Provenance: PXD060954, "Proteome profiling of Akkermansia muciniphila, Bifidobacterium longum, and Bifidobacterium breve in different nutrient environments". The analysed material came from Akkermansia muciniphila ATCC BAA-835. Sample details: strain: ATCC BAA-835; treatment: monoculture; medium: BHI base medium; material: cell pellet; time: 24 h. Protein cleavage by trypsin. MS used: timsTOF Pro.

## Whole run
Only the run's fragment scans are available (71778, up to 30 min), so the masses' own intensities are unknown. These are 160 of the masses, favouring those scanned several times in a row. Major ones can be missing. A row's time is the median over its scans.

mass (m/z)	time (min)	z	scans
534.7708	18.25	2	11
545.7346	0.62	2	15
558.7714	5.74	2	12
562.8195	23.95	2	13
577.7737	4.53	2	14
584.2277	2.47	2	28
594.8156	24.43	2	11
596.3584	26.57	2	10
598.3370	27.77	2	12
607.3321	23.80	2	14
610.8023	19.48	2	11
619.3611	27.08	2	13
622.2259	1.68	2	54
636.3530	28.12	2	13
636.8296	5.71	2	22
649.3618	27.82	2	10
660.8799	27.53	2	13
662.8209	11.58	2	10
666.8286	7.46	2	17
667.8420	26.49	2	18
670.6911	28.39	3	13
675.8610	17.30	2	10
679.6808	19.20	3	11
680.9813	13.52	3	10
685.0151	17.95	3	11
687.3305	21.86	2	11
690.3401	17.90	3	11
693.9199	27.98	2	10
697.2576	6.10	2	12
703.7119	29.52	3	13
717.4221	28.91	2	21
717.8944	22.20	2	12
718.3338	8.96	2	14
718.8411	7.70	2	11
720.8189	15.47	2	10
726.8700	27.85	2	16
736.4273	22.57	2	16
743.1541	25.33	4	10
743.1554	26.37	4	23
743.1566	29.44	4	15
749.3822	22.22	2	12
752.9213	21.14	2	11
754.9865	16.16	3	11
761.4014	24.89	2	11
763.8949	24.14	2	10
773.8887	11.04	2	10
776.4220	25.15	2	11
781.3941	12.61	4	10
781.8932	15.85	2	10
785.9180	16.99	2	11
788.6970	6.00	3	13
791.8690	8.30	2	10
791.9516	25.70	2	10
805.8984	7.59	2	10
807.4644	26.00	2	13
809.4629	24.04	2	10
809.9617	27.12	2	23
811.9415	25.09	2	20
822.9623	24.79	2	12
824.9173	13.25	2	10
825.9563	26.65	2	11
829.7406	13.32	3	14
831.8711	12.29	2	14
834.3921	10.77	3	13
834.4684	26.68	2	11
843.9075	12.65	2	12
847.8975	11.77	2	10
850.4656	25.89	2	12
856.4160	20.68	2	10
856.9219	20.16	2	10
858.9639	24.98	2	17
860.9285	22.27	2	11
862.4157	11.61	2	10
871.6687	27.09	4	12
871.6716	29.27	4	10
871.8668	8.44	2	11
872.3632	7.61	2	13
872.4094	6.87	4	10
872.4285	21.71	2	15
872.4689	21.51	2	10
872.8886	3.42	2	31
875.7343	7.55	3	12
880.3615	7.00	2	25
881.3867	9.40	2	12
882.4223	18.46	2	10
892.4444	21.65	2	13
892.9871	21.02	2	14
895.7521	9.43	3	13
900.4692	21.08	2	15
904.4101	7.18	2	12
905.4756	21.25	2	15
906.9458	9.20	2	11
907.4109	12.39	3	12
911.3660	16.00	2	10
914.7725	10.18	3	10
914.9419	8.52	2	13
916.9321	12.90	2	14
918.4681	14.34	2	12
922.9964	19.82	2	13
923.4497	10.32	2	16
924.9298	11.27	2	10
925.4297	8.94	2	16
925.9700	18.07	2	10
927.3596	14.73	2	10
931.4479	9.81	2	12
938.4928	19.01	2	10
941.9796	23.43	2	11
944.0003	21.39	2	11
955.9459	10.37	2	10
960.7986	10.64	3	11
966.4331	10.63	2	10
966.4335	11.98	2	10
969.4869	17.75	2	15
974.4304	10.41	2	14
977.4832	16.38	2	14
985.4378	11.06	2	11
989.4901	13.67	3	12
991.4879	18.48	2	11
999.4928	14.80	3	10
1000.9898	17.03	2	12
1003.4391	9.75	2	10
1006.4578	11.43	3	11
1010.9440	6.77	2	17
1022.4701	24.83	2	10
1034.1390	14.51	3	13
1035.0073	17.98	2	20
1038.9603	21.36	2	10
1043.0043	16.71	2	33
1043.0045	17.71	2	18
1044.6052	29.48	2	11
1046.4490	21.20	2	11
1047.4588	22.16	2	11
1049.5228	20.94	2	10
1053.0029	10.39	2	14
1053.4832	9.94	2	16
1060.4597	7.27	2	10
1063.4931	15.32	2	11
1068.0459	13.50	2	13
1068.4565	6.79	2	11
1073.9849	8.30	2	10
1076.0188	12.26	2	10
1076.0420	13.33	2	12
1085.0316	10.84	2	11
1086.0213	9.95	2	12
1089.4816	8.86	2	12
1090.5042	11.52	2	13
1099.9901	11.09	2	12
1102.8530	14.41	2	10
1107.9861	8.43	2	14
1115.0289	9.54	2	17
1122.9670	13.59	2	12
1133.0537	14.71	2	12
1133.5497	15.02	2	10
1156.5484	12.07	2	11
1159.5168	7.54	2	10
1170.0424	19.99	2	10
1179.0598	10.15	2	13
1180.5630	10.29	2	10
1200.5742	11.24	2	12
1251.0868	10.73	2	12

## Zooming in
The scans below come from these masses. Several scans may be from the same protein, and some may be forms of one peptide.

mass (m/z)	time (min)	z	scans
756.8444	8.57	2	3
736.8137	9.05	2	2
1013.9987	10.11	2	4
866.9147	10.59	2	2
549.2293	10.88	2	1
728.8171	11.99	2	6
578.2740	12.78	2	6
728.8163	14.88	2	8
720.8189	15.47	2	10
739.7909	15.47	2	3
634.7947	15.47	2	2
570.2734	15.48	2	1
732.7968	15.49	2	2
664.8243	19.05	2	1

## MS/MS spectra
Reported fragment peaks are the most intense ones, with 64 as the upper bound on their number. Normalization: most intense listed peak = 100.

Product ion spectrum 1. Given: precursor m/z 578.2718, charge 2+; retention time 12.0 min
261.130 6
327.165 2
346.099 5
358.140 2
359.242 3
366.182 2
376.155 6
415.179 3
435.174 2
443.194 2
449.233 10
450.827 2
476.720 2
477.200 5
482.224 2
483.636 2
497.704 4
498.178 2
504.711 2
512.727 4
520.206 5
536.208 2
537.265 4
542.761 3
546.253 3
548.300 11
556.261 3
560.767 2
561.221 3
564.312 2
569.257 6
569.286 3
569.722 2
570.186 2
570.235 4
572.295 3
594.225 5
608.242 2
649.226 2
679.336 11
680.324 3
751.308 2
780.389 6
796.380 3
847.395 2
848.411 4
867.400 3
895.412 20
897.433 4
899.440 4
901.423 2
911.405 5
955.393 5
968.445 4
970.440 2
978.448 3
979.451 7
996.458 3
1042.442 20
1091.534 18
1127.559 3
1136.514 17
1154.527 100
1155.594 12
Best candidate: IM(ox)DTMVGASSK
Match probability: 99%
Source protein: Thioredoxin (Amuc_0691, B2UPZ3)
Explained peaks: 895.41 y9 | 1042.44 y10 | 679.34 y7 | 548.30 y6 | 449.23 y5 | 261.13 b2 | 376.16 b3 | 569.26 precursor-H2O^2 | 780.39 y8 | 477.20 b4 | 512.73 y10-H2O^2 | 978.45 y10-CH4SO | 608.24 b5 | 358.14 b3-H2O

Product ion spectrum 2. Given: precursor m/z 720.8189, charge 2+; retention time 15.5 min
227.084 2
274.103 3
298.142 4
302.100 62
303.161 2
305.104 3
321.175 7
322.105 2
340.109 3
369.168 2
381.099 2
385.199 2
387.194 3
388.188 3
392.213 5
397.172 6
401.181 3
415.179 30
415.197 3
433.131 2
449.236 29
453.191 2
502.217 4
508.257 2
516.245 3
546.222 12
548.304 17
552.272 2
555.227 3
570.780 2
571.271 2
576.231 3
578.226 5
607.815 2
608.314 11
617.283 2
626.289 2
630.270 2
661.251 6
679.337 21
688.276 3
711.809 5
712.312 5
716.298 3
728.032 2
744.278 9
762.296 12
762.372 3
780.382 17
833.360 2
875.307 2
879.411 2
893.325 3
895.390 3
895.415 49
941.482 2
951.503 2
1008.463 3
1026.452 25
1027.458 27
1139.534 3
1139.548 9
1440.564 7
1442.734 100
Compared with scan 1, the neutral mass is about 285.09 Da heavier. Recurring here: that scan's y5, y6, y7, y8 and y9. Moved by the same mass: scan 1's b2 to 546.22 (b5 here), b3 to 661.25 (b6 here), b4 to 762.30 (b7 here), b5 to 893.33 (b8 here).
Best candidate: DGEIMDTMVGASSK
Match probability: 99%
Source protein: Thioredoxin (Amuc_0691, B2UPZ3)
Explained peaks: 302.10 b3 | 895.42 y9 | 415.18 b4 | 449.24 y5 | 1027.46 y10 isotope | 1026.45 y10 | 679.34 y7 | 548.30 y6 | 780.38 y8 | 762.30 b7 | 546.22 b5 | 744.28 b7-H2O | 1139.55 y11 | 321.18 y3 | 397.17 b4-H2O | 661.25 b6 | 712.31 precursor-NH3^2 | 711.81 precursor-H2O^2 | 392.21 y4 | 274.10 a3 | 893.33 b8 | 1008.46 y10-H2O | 762.37 y8-H2O | 303.16 y3-H2O | 626.29 y12-NH3^2

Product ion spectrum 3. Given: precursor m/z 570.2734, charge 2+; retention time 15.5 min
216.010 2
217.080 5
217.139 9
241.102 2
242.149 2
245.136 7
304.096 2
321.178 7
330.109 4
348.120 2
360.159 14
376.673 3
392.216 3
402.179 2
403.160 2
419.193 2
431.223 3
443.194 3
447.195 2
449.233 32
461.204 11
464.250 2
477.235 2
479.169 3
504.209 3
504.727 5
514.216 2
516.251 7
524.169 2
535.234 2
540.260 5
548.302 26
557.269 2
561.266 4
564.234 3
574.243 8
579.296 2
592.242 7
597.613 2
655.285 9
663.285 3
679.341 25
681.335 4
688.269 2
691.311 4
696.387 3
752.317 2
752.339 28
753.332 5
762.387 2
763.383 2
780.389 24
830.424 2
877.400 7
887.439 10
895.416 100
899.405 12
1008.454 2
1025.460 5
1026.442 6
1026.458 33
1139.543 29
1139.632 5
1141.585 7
Against scan 1, this peptide measures about 16.00 Da lighter. Recurring here: scan 1's y5, y6, y7, y8 and y9. Shifted by that mass: scan 1's b3 to 360.16, b4 to 461.20, b5 to 592.24, y10 to 1026.46.
Best candidate: IMDTMVGASSK
Match probability: 99%
Source protein: Thioredoxin (Amuc_0691, B2UPZ3)
Explained peaks: 895.42 y9 | 1026.46 y10 | 449.23 y5 | 1139.54 precursor | 548.30 y6 | 679.34 y7 | 780.39 y8 | 360.16 b3 | 461.20 b4 | 217.14 a2 | 877.40 y9-H2O | 592.24 b5 | 321.18 y3 | 217.08 internal DT | 504.73 y10-H2O^2 | 691.31 b6 | 561.27 precursor-H2O^2 | 330.11 internal MDT-H2O | 392.22 y4 | 443.19 b4-H2O | 431.22 y5-H2O | 1008.45 y10-H2O | 348.12 internal MDT | 762.39 y8-H2O

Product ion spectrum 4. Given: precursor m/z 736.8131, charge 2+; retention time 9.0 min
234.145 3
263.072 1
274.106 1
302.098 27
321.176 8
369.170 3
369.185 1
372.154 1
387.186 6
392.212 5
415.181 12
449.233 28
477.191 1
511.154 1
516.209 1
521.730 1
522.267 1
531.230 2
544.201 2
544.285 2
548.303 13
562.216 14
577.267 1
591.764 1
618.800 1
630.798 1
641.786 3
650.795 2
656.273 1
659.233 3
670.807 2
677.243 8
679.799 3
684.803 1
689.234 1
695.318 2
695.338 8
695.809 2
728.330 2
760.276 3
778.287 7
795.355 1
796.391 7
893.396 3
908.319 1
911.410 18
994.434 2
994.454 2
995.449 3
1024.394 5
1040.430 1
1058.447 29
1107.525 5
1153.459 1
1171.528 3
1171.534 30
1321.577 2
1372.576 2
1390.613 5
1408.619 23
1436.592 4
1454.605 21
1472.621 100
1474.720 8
Compared with scan 2, this peptide measures about 31.99 Da heavier. The peaks in common include that scan's b3, b4, y3, y4, y5 and y6. Shifted by that mass: scan 2's y10 to 1058.45, y11 to 1171.53.
Best candidate: DGEIM(ox)DTM(ox)VGASSK
Match probability: 99%
Source protein: Thioredoxin (Amuc_0691, B2UPZ3)
Explained peaks: 1472.62 precursor | 1171.53 y11 | 1058.45 y10 | 449.23 y5 | 302.10 b3 | 911.41 y9 | 562.22 b5 | 548.30 y6 | 415.18 b4 | 695.34 y7 | 677.24 b6 | 321.18 y3 | 778.29 b7 | 796.39 y8 | 387.19 a4 | 1024.39 b9 | 1107.53 y11-CH4SO | 392.21 y4 | 760.28 b7-H2O | 234.15 y2 | 893.40 y9-H2O | 659.23 b6-H2O | 641.79 y12-H2O^2 | 544.20 b5-H2O | 650.80 y12^2 | 994.45 y10-CH4SO | 511.15 internal M(ox)DTM(ox) | 1040.43 y10-H2O | 577.27 y11-H2O^2 | 274.11 a3

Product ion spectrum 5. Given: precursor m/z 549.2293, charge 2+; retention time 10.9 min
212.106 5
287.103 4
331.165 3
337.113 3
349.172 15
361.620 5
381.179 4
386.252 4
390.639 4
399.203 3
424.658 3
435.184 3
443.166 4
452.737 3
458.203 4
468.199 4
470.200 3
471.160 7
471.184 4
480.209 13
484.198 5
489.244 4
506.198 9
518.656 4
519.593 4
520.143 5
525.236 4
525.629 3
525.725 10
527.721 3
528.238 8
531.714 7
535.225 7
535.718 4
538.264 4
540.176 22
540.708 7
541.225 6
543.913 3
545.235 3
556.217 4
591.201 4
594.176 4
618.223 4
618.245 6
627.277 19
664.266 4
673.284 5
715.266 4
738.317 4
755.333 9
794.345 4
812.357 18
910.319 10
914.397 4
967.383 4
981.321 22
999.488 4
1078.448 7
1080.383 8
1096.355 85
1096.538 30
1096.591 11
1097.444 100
Best candidate: unknown

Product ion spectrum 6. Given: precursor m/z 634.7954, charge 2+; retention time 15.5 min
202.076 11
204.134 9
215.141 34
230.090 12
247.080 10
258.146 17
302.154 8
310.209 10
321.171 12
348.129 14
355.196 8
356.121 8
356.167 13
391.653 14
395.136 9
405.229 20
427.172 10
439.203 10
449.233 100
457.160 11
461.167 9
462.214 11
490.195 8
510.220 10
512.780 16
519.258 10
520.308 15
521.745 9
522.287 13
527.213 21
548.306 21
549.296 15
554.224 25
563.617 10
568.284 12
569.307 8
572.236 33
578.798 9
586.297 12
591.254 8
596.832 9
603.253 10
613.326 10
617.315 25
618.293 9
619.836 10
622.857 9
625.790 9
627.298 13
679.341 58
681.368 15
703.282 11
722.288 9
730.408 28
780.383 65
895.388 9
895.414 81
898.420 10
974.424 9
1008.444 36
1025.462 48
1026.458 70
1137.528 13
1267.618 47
Compared with scan 3, the neutral mass is about 129.04 Da heavier. Shared peaks include scan 3's y3, y5, y6, y7, y8, y9 and y10.
Best candidate: EIMDTMVGASSK
Match probability: 99%
Source protein: Thioredoxin (Amuc_0691, B2UPZ3)
Explained peaks: 449.23 y5 | 895.41 y9 | 1026.46 y10 | 780.38 y8 | 679.34 y7 | 1008.44 y10-H2O | 215.14 a2 | 572.24 b5-H2O | 548.31 y6 | 356.17 b3-H2O | 321.17 y3 | 703.28 b6-H2O | 439.20 y9-H2O^2 | 625.79 precursor-H2O^2

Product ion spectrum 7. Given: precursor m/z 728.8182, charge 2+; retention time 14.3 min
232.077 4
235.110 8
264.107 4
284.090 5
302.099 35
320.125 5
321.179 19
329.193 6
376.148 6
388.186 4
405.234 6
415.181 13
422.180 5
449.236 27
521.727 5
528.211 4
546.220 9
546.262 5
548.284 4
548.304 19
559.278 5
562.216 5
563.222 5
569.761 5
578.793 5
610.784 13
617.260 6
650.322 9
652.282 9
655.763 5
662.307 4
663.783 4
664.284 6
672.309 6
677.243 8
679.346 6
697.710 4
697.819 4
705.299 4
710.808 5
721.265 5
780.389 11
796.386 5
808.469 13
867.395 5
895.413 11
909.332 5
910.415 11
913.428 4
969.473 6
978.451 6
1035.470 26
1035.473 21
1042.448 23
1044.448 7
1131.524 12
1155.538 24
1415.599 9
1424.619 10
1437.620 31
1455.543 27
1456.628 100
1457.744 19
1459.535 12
Compared with scan 4, this peptide measures about 15.99 Da lighter. Shared peaks include scan 4's b3, b4, b5, b6, y3, y5 and y6. Shifted by that mass: scan 4's y7 to 679.35, y8 to 780.39, y9 to 895.41, y10 to 1042.45, y11 to 1155.54.
Best candidate: DGEIM(ox)DTMVGASSK
Match probability: 99%
Source protein: Thioredoxin (Amuc_0691, B2UPZ3)
Explained peaks: 1456.63 precursor | 302.10 b3 | 449.24 y5 | 1155.54 y11 | 1042.45 y10 | 321.18 y3 | 548.30 y6 | 415.18 b4 | 780.39 y8 | 895.41 y9 | 677.24 b6 | 679.35 y7 | 978.45 y10-CH4SO | 284.09 b3-H2O | 569.76 y11-NH3^2 | 562.22 b5 | 909.33 b8 | 521.73 y10^2 | 662.31 y7-NH3

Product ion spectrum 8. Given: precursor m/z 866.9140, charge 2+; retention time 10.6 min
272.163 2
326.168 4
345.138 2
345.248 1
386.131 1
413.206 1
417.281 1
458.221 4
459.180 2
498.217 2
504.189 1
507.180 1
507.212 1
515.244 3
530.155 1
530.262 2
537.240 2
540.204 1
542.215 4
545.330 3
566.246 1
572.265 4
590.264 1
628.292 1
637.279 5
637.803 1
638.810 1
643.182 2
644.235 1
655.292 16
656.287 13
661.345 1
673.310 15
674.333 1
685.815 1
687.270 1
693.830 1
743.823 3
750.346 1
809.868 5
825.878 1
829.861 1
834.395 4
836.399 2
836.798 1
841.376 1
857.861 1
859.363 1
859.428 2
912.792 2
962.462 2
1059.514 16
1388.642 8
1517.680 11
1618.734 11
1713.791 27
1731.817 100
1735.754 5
Best candidate: no confident match
A peptide near this m/z would explain some peaks: ITENGGTPQC(cam)EEAVVK (2+, m/z 866.41): 345.25 y3 | 458.22 b4 | 515.24 b5 | 545.33 y5 | 572.27 b6 | 962.46 y8 | 1059.51 y9 | 1388.64 y13 | 1517.68 y14 | 1618.73 y15

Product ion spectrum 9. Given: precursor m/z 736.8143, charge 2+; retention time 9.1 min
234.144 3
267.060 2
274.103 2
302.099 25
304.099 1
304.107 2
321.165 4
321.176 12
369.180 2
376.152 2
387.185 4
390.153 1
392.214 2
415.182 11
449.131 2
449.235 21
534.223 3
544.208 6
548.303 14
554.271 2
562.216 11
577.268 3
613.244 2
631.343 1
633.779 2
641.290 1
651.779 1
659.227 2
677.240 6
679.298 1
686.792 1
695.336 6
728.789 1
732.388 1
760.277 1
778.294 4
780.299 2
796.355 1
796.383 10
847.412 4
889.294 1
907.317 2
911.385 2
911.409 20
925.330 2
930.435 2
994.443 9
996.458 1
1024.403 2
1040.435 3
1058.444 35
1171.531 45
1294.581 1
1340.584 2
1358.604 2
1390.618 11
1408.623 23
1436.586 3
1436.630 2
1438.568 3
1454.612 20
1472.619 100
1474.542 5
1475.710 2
Same precursor as scan 4 and at about the same time. The peaks in common include scan 4's y4, y5, y6, y7, y8, y9, y10 and y11.
Best candidate: DGEIM(ox)DTM(ox)VGASSK
Match probability: 99%
Source protein: Thioredoxin (Amuc_0691, B2UPZ3)
Explained peaks: 1472.62 precursor | 1171.53 y11 | 1058.44 y10 | 302.10 b3 | 449.24 y5 | 911.41 y9 | 548.30 y6 | 321.18 y3 | 415.18 b4 | 562.22 b5 | 796.38 y8 | 994.44 y10-CH4SO | 677.24 b6 | 544.21 b5-H2O | 695.34 y7 | 847.41 y9-CH4SO | 778.29 b7 | 387.19 a4 | 1040.44 y10-H2O | 577.27 y11-H2O^2 | 534.22 a5 | 234.14 y2 | 376.15 internal IM(ox)D | 1024.40 b9 | 1340.58 y13-NH3 | 925.33 b8 | 392.21 y4 | 274.10 a3 | 907.32 b8-H2O | 613.24 b6-CH4SO | 659.23 b6-H2O | 631.34 y7-CH4SO | 732.39 y8-CH4SO | 760.28 b7-H2O | 679.30 y13^2

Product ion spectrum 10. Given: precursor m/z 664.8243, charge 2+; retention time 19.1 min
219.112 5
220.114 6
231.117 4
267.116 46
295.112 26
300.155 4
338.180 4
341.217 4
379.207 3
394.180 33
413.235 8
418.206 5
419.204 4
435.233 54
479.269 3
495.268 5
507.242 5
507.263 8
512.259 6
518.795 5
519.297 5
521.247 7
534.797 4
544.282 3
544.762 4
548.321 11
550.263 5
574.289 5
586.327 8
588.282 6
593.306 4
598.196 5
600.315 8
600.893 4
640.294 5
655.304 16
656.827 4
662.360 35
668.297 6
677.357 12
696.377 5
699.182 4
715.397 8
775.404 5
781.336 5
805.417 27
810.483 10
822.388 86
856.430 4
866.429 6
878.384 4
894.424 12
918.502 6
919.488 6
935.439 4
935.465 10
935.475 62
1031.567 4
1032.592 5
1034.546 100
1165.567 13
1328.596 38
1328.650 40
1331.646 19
Best candidate: YMVLC(cam)NLPYR
Match probability: 99%
Source protein: LicD family protein (Amuc_1746, B2UMK8)
Explained peaks: 1034.55 y8 | 822.39 y6 | 935.48 y7 | 435.23 y3 | 267.12 a2 | 1328.65 precursor | 662.36 y5 | 394.18 b3 | 295.11 b2 | 1165.57 y9 | 894.42 b7 | 548.32 y4 | 507.26 b4 | 866.43 a7 | 781.34 b6 | 418.21 y3-NH3 | 338.18 y2 | 231.12 internal MV | 479.27 a4

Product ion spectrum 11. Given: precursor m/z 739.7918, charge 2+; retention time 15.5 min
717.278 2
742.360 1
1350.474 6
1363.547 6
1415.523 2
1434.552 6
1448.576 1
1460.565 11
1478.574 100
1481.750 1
Best candidate: DGEIMDTMVGASSK, carrying a calcium ion in place of two protons (+37.947 Da) at an undetermined site
Match probability: 40%
Source protein: Thioredoxin (Amuc_0691, B2UPZ3), if the peptide is right
Explained peaks: 1478.57 precursor | 1363.55 y13

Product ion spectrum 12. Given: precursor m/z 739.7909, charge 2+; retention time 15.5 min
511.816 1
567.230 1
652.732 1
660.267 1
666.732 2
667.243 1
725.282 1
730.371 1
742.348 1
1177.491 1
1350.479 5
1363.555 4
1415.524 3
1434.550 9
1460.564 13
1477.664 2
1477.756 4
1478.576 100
Best candidate: DGEIMDTMVGASSK plus a calcium ion in place of two protons (+37.947 Da), site not determined
Match probability: 40%
Source protein: Thioredoxin (Amuc_0691, B2UPZ3), if the peptide is right
Explained peaks: 1478.58 precursor | 1363.56 y13 | 1177.49 y11

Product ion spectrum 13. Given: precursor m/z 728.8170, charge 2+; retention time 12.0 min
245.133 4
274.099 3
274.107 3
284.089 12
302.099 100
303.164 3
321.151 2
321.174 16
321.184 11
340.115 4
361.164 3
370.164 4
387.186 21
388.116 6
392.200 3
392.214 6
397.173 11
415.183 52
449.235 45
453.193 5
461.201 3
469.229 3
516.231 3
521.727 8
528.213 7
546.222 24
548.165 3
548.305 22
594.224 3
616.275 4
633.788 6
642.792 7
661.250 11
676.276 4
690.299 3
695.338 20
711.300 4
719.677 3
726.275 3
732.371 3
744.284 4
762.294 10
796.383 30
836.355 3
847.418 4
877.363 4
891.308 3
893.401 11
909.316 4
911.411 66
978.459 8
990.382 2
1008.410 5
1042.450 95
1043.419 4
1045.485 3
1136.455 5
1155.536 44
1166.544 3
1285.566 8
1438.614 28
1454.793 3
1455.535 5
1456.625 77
Same precursor as scan 7, but 2 min earlier. A modification may sit on another residue here, which would move the fragments between the two sites. Recurring here: that scan's b4, b8, y3, y5, y6, y10, y10^2 and y11.
Best candidate: DGEIMDTM(ox)VGASSK
Match probability: 99%
Source protein: Thioredoxin (Amuc_0691, B2UPZ3)
Explained peaks: 302.10 b3 | 1042.45 y10 | 1456.63 precursor | 911.41 y9 | 415.18 b4 | 449.24 y5 | 1155.54 y11 | 796.38 y8 | 546.22 b5 | 548.31 y6 | 387.19 a4 | 695.34 y7 | 321.17 y3 | 284.09 b3-H2O | 397.17 b4-H2O | 661.25 b6 | 893.40 y9-H2O | 762.29 b7 | 978.46 y10-CH4SO | 521.73 y10^2 | 528.21 b5-H2O | 642.79 y12^2 | 392.21 y4 | 633.79 y12-H2O^2 | 1008.41 b9 | 1136.46 b11 | 245.13 internal IM | 909.32 b8 | 744.28 b7-H2O | 847.42 y9-CH4SO | 891.31 b8-H2O | 274.11 a3 | 303.16 y3-H2O | 990.38 b9-H2O

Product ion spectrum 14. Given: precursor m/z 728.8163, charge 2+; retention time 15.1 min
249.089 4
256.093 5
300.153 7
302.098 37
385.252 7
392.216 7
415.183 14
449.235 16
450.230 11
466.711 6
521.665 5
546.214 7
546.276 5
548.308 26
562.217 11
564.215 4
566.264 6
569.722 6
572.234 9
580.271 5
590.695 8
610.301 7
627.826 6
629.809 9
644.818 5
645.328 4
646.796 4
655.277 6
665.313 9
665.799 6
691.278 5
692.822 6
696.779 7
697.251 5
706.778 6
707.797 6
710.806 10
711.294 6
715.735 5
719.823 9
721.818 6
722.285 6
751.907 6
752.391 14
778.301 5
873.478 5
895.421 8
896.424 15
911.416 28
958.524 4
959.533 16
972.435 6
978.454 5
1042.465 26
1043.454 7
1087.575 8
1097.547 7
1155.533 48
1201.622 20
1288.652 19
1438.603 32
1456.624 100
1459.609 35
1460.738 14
Same precursor as scan 13, but 3 min later. Shared peaks include that scan's b4, b5, y4, y5, y6, y9, y10 and y11.
Best candidate: DGEIMDTM(ox)VGASSK
Match probability: 55%
Other contenders: DGEIM(ox)DTMVGASSK [35%]
The site of the modification is ambiguous.
Source protein: Thioredoxin (Amuc_0691, B2UPZ3)
Explained peaks under the best match: 1456.62 precursor | 1155.53 y11 | 302.10 b3 | 911.42 y9 | 548.31 y6 | 1042.47 y10 | 449.24 y5 | 415.18 b4 | 719.82 precursor-H2O^2 | 392.22 y4 | 546.21 b5 | 978.45 y10-CH4SO

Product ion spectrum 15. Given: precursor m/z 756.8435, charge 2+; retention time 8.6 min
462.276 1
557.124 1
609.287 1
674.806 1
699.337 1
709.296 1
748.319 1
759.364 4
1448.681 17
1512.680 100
Best candidate: unassigned

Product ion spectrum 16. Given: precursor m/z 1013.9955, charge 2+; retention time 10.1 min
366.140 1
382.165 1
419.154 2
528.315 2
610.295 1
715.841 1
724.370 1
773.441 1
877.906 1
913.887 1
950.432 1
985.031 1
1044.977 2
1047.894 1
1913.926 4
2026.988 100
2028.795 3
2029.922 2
Best candidate: unknown

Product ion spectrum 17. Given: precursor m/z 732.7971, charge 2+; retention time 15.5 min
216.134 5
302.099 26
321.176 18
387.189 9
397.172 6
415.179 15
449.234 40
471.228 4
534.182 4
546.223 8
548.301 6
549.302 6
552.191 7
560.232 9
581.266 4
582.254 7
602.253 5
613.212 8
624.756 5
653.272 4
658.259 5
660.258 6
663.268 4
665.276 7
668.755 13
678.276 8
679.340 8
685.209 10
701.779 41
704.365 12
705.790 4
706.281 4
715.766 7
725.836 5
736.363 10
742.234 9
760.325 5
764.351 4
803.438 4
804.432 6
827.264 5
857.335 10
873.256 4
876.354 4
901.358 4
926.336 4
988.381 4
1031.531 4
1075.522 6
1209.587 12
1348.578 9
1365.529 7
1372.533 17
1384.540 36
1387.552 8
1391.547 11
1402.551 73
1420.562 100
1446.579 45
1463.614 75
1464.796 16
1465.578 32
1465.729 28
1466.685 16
Relative to scan 2, the neutral mass is about 23.96 Da heavier. Shared peaks include scan 2's b3, b4, b5, y3, y5, y6 and y7. Moved by the same mass: that scan's b6 to 685.21.
Best candidate: DGEIMDTMVGASSK plus an aluminium ion in place of three protons (+23.958 Da), site not determined
Match probability: 90%
Source protein: Thioredoxin (Amuc_0691, B2UPZ3)
Explained peaks: 449.23 y5 | 302.10 b3 | 321.18 y3 | 415.18 b4 | 685.21 b6 | 387.19 a4 | 679.34 y7 | 546.22 b5 | 582.25 y11^2 | 397.17 b4-H2O | 548.30 y6 | 216.13 y2-H2O | 901.36 y9-H2O

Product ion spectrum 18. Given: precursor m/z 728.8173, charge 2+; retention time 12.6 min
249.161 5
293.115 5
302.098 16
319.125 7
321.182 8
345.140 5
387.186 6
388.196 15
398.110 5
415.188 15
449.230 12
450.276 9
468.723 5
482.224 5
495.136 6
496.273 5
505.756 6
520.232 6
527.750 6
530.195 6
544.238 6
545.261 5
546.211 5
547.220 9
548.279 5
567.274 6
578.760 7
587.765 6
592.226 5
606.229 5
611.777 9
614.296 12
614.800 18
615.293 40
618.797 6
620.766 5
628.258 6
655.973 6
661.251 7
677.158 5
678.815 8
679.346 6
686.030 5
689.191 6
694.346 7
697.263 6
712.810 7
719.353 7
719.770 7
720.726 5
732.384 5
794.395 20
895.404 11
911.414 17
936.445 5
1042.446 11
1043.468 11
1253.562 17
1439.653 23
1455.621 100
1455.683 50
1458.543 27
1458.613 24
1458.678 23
Same precursor as scan 13. The peaks in common include that scan's b3, b4, b6, y3, y5, y9 and y10.
Best candidate: DGEIMDTM(ox)VGASSK
Match probability: 80%
Other contenders: DGEIM(ox)DTMVGASSK [5%]
The site of the modification is ambiguous.
Source protein: Thioredoxin (Amuc_0691, B2UPZ3)
Explained peaks under the best match: 911.41 y9 | 302.10 b3 | 415.19 b4 | 449.23 y5 | 1042.45 y10 | 321.18 y3 | 661.25 b6 | 387.19 a4 | 732.38 y8-CH4SO

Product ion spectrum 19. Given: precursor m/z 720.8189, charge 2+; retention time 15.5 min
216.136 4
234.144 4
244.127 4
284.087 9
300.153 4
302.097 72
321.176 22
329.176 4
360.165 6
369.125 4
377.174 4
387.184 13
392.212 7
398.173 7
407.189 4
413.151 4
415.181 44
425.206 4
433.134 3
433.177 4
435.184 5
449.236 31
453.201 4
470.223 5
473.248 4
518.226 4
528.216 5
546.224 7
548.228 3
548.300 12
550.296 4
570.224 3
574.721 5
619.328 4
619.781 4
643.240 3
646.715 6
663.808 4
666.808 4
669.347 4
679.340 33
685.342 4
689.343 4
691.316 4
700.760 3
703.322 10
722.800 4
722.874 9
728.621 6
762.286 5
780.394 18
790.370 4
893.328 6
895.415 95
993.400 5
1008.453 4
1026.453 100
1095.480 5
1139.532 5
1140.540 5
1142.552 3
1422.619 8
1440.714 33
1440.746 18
The same precursor as scan 2 and at about the same time. Recurring here: scan 2's y4, y5, y6, y7, y8, y9, y10 and y11.
Best candidate: DGEIMDTMVGASSK
Match probability: 99%
Source protein: Thioredoxin (Amuc_0691, B2UPZ3)
Explained peaks: 1026.45 y10 | 895.42 y9 | 302.10 b3 | 415.18 b4 | 679.34 y7 | 449.24 y5 | 321.18 y3 | 780.39 y8 | 387.18 a4 | 548.30 y6 | 284.09 b3-H2O | 546.22 b5 | 392.21 y4 | 893.33 b8 | 528.22 b5-H2O | 1140.54 y11 isotope | 762.29 b7 | 1139.53 y11 | 234.14 y2 | 300.15 internal GEI | 518.23 a5 | 216.14 y2-H2O | 1008.45 y10-H2O | 643.24 b6-H2O

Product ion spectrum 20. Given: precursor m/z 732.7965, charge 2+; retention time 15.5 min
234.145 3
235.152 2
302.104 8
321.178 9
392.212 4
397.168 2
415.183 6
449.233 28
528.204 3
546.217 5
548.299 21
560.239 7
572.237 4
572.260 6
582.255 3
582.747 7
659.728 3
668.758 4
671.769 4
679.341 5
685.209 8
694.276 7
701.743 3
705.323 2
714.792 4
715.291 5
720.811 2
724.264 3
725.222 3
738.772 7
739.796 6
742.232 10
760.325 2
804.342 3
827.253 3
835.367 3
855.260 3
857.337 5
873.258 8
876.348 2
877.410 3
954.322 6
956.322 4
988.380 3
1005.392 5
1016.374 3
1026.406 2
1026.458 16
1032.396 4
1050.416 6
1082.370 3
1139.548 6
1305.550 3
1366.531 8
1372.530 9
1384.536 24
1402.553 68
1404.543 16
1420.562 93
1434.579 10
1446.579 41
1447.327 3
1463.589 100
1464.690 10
Same precursor as scan 17 and at about the same time. Recurring here: scan 17's b4, b5, b6, y3, y5, y6, y7 and y11^2.
Best candidate: DGEIMDTMVGASSK with an aluminium ion in place of three protons (+23.958 Da) (unlocalised)
Match probability: 90%
Source protein: Thioredoxin (Amuc_0691, B2UPZ3)
Explained peaks: 449.23 y5 | 548.30 y6 | 321.18 y3 | 302.10 b3 | 685.21 b6 | 1050.42 y10 | 415.18 b4 | 546.22 b5 | 679.34 y7 | 1032.40 y10-H2O | 392.21 y4 | 528.20 b5-H2O | 582.26 y11^2 | 234.15 y2 | 1016.37 b9 | 397.17 b4-H2O

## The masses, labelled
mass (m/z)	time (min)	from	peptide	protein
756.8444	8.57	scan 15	not assigned	-
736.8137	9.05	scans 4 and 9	DGEIM(ox)DTM(ox)VGASSK	Thioredoxin (B2UPZ3)
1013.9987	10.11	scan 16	not assigned	-
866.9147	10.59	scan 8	not assigned	-
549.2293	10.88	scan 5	not assigned	-
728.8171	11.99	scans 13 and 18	DGEIMDTM(ox)VGASSK	Thioredoxin (B2UPZ3)
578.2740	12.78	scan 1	IM(ox)DTMVGASSK	Thioredoxin (B2UPZ3)
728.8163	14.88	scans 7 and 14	DGEIM(ox)DTMVGASSK	Thioredoxin (B2UPZ3)
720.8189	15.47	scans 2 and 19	DGEIMDTMVGASSK	Thioredoxin (B2UPZ3)
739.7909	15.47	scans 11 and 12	DGEIMDTMVGASSK + a calcium ion in place of two protons (+37.947 Da) (site open) (only a guess)	Thioredoxin (B2UPZ3), if the peptide is right
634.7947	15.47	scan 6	EIMDTMVGASSK	Thioredoxin (B2UPZ3)
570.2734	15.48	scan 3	IMDTMVGASSK	Thioredoxin (B2UPZ3)
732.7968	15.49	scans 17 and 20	DGEIMDTMVGASSK with an aluminium ion in place of three protons (+23.958 Da) (unlocalised)	Thioredoxin (B2UPZ3)
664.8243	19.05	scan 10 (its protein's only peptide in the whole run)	YMVLC(cam)NLPYR	LicD family protein (B2UMK8) (rests on one peptide)

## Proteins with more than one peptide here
- Scans 1, 2, 3, 4, 6, 7, 9, 13, 14, 17, 18, 19 and 20: 3 peptides of Thioredoxin (Amuc_0691, B2UPZ3). These scans cover residues 81-94 of its 105 residues. Scans 11 and 12 may belong here too.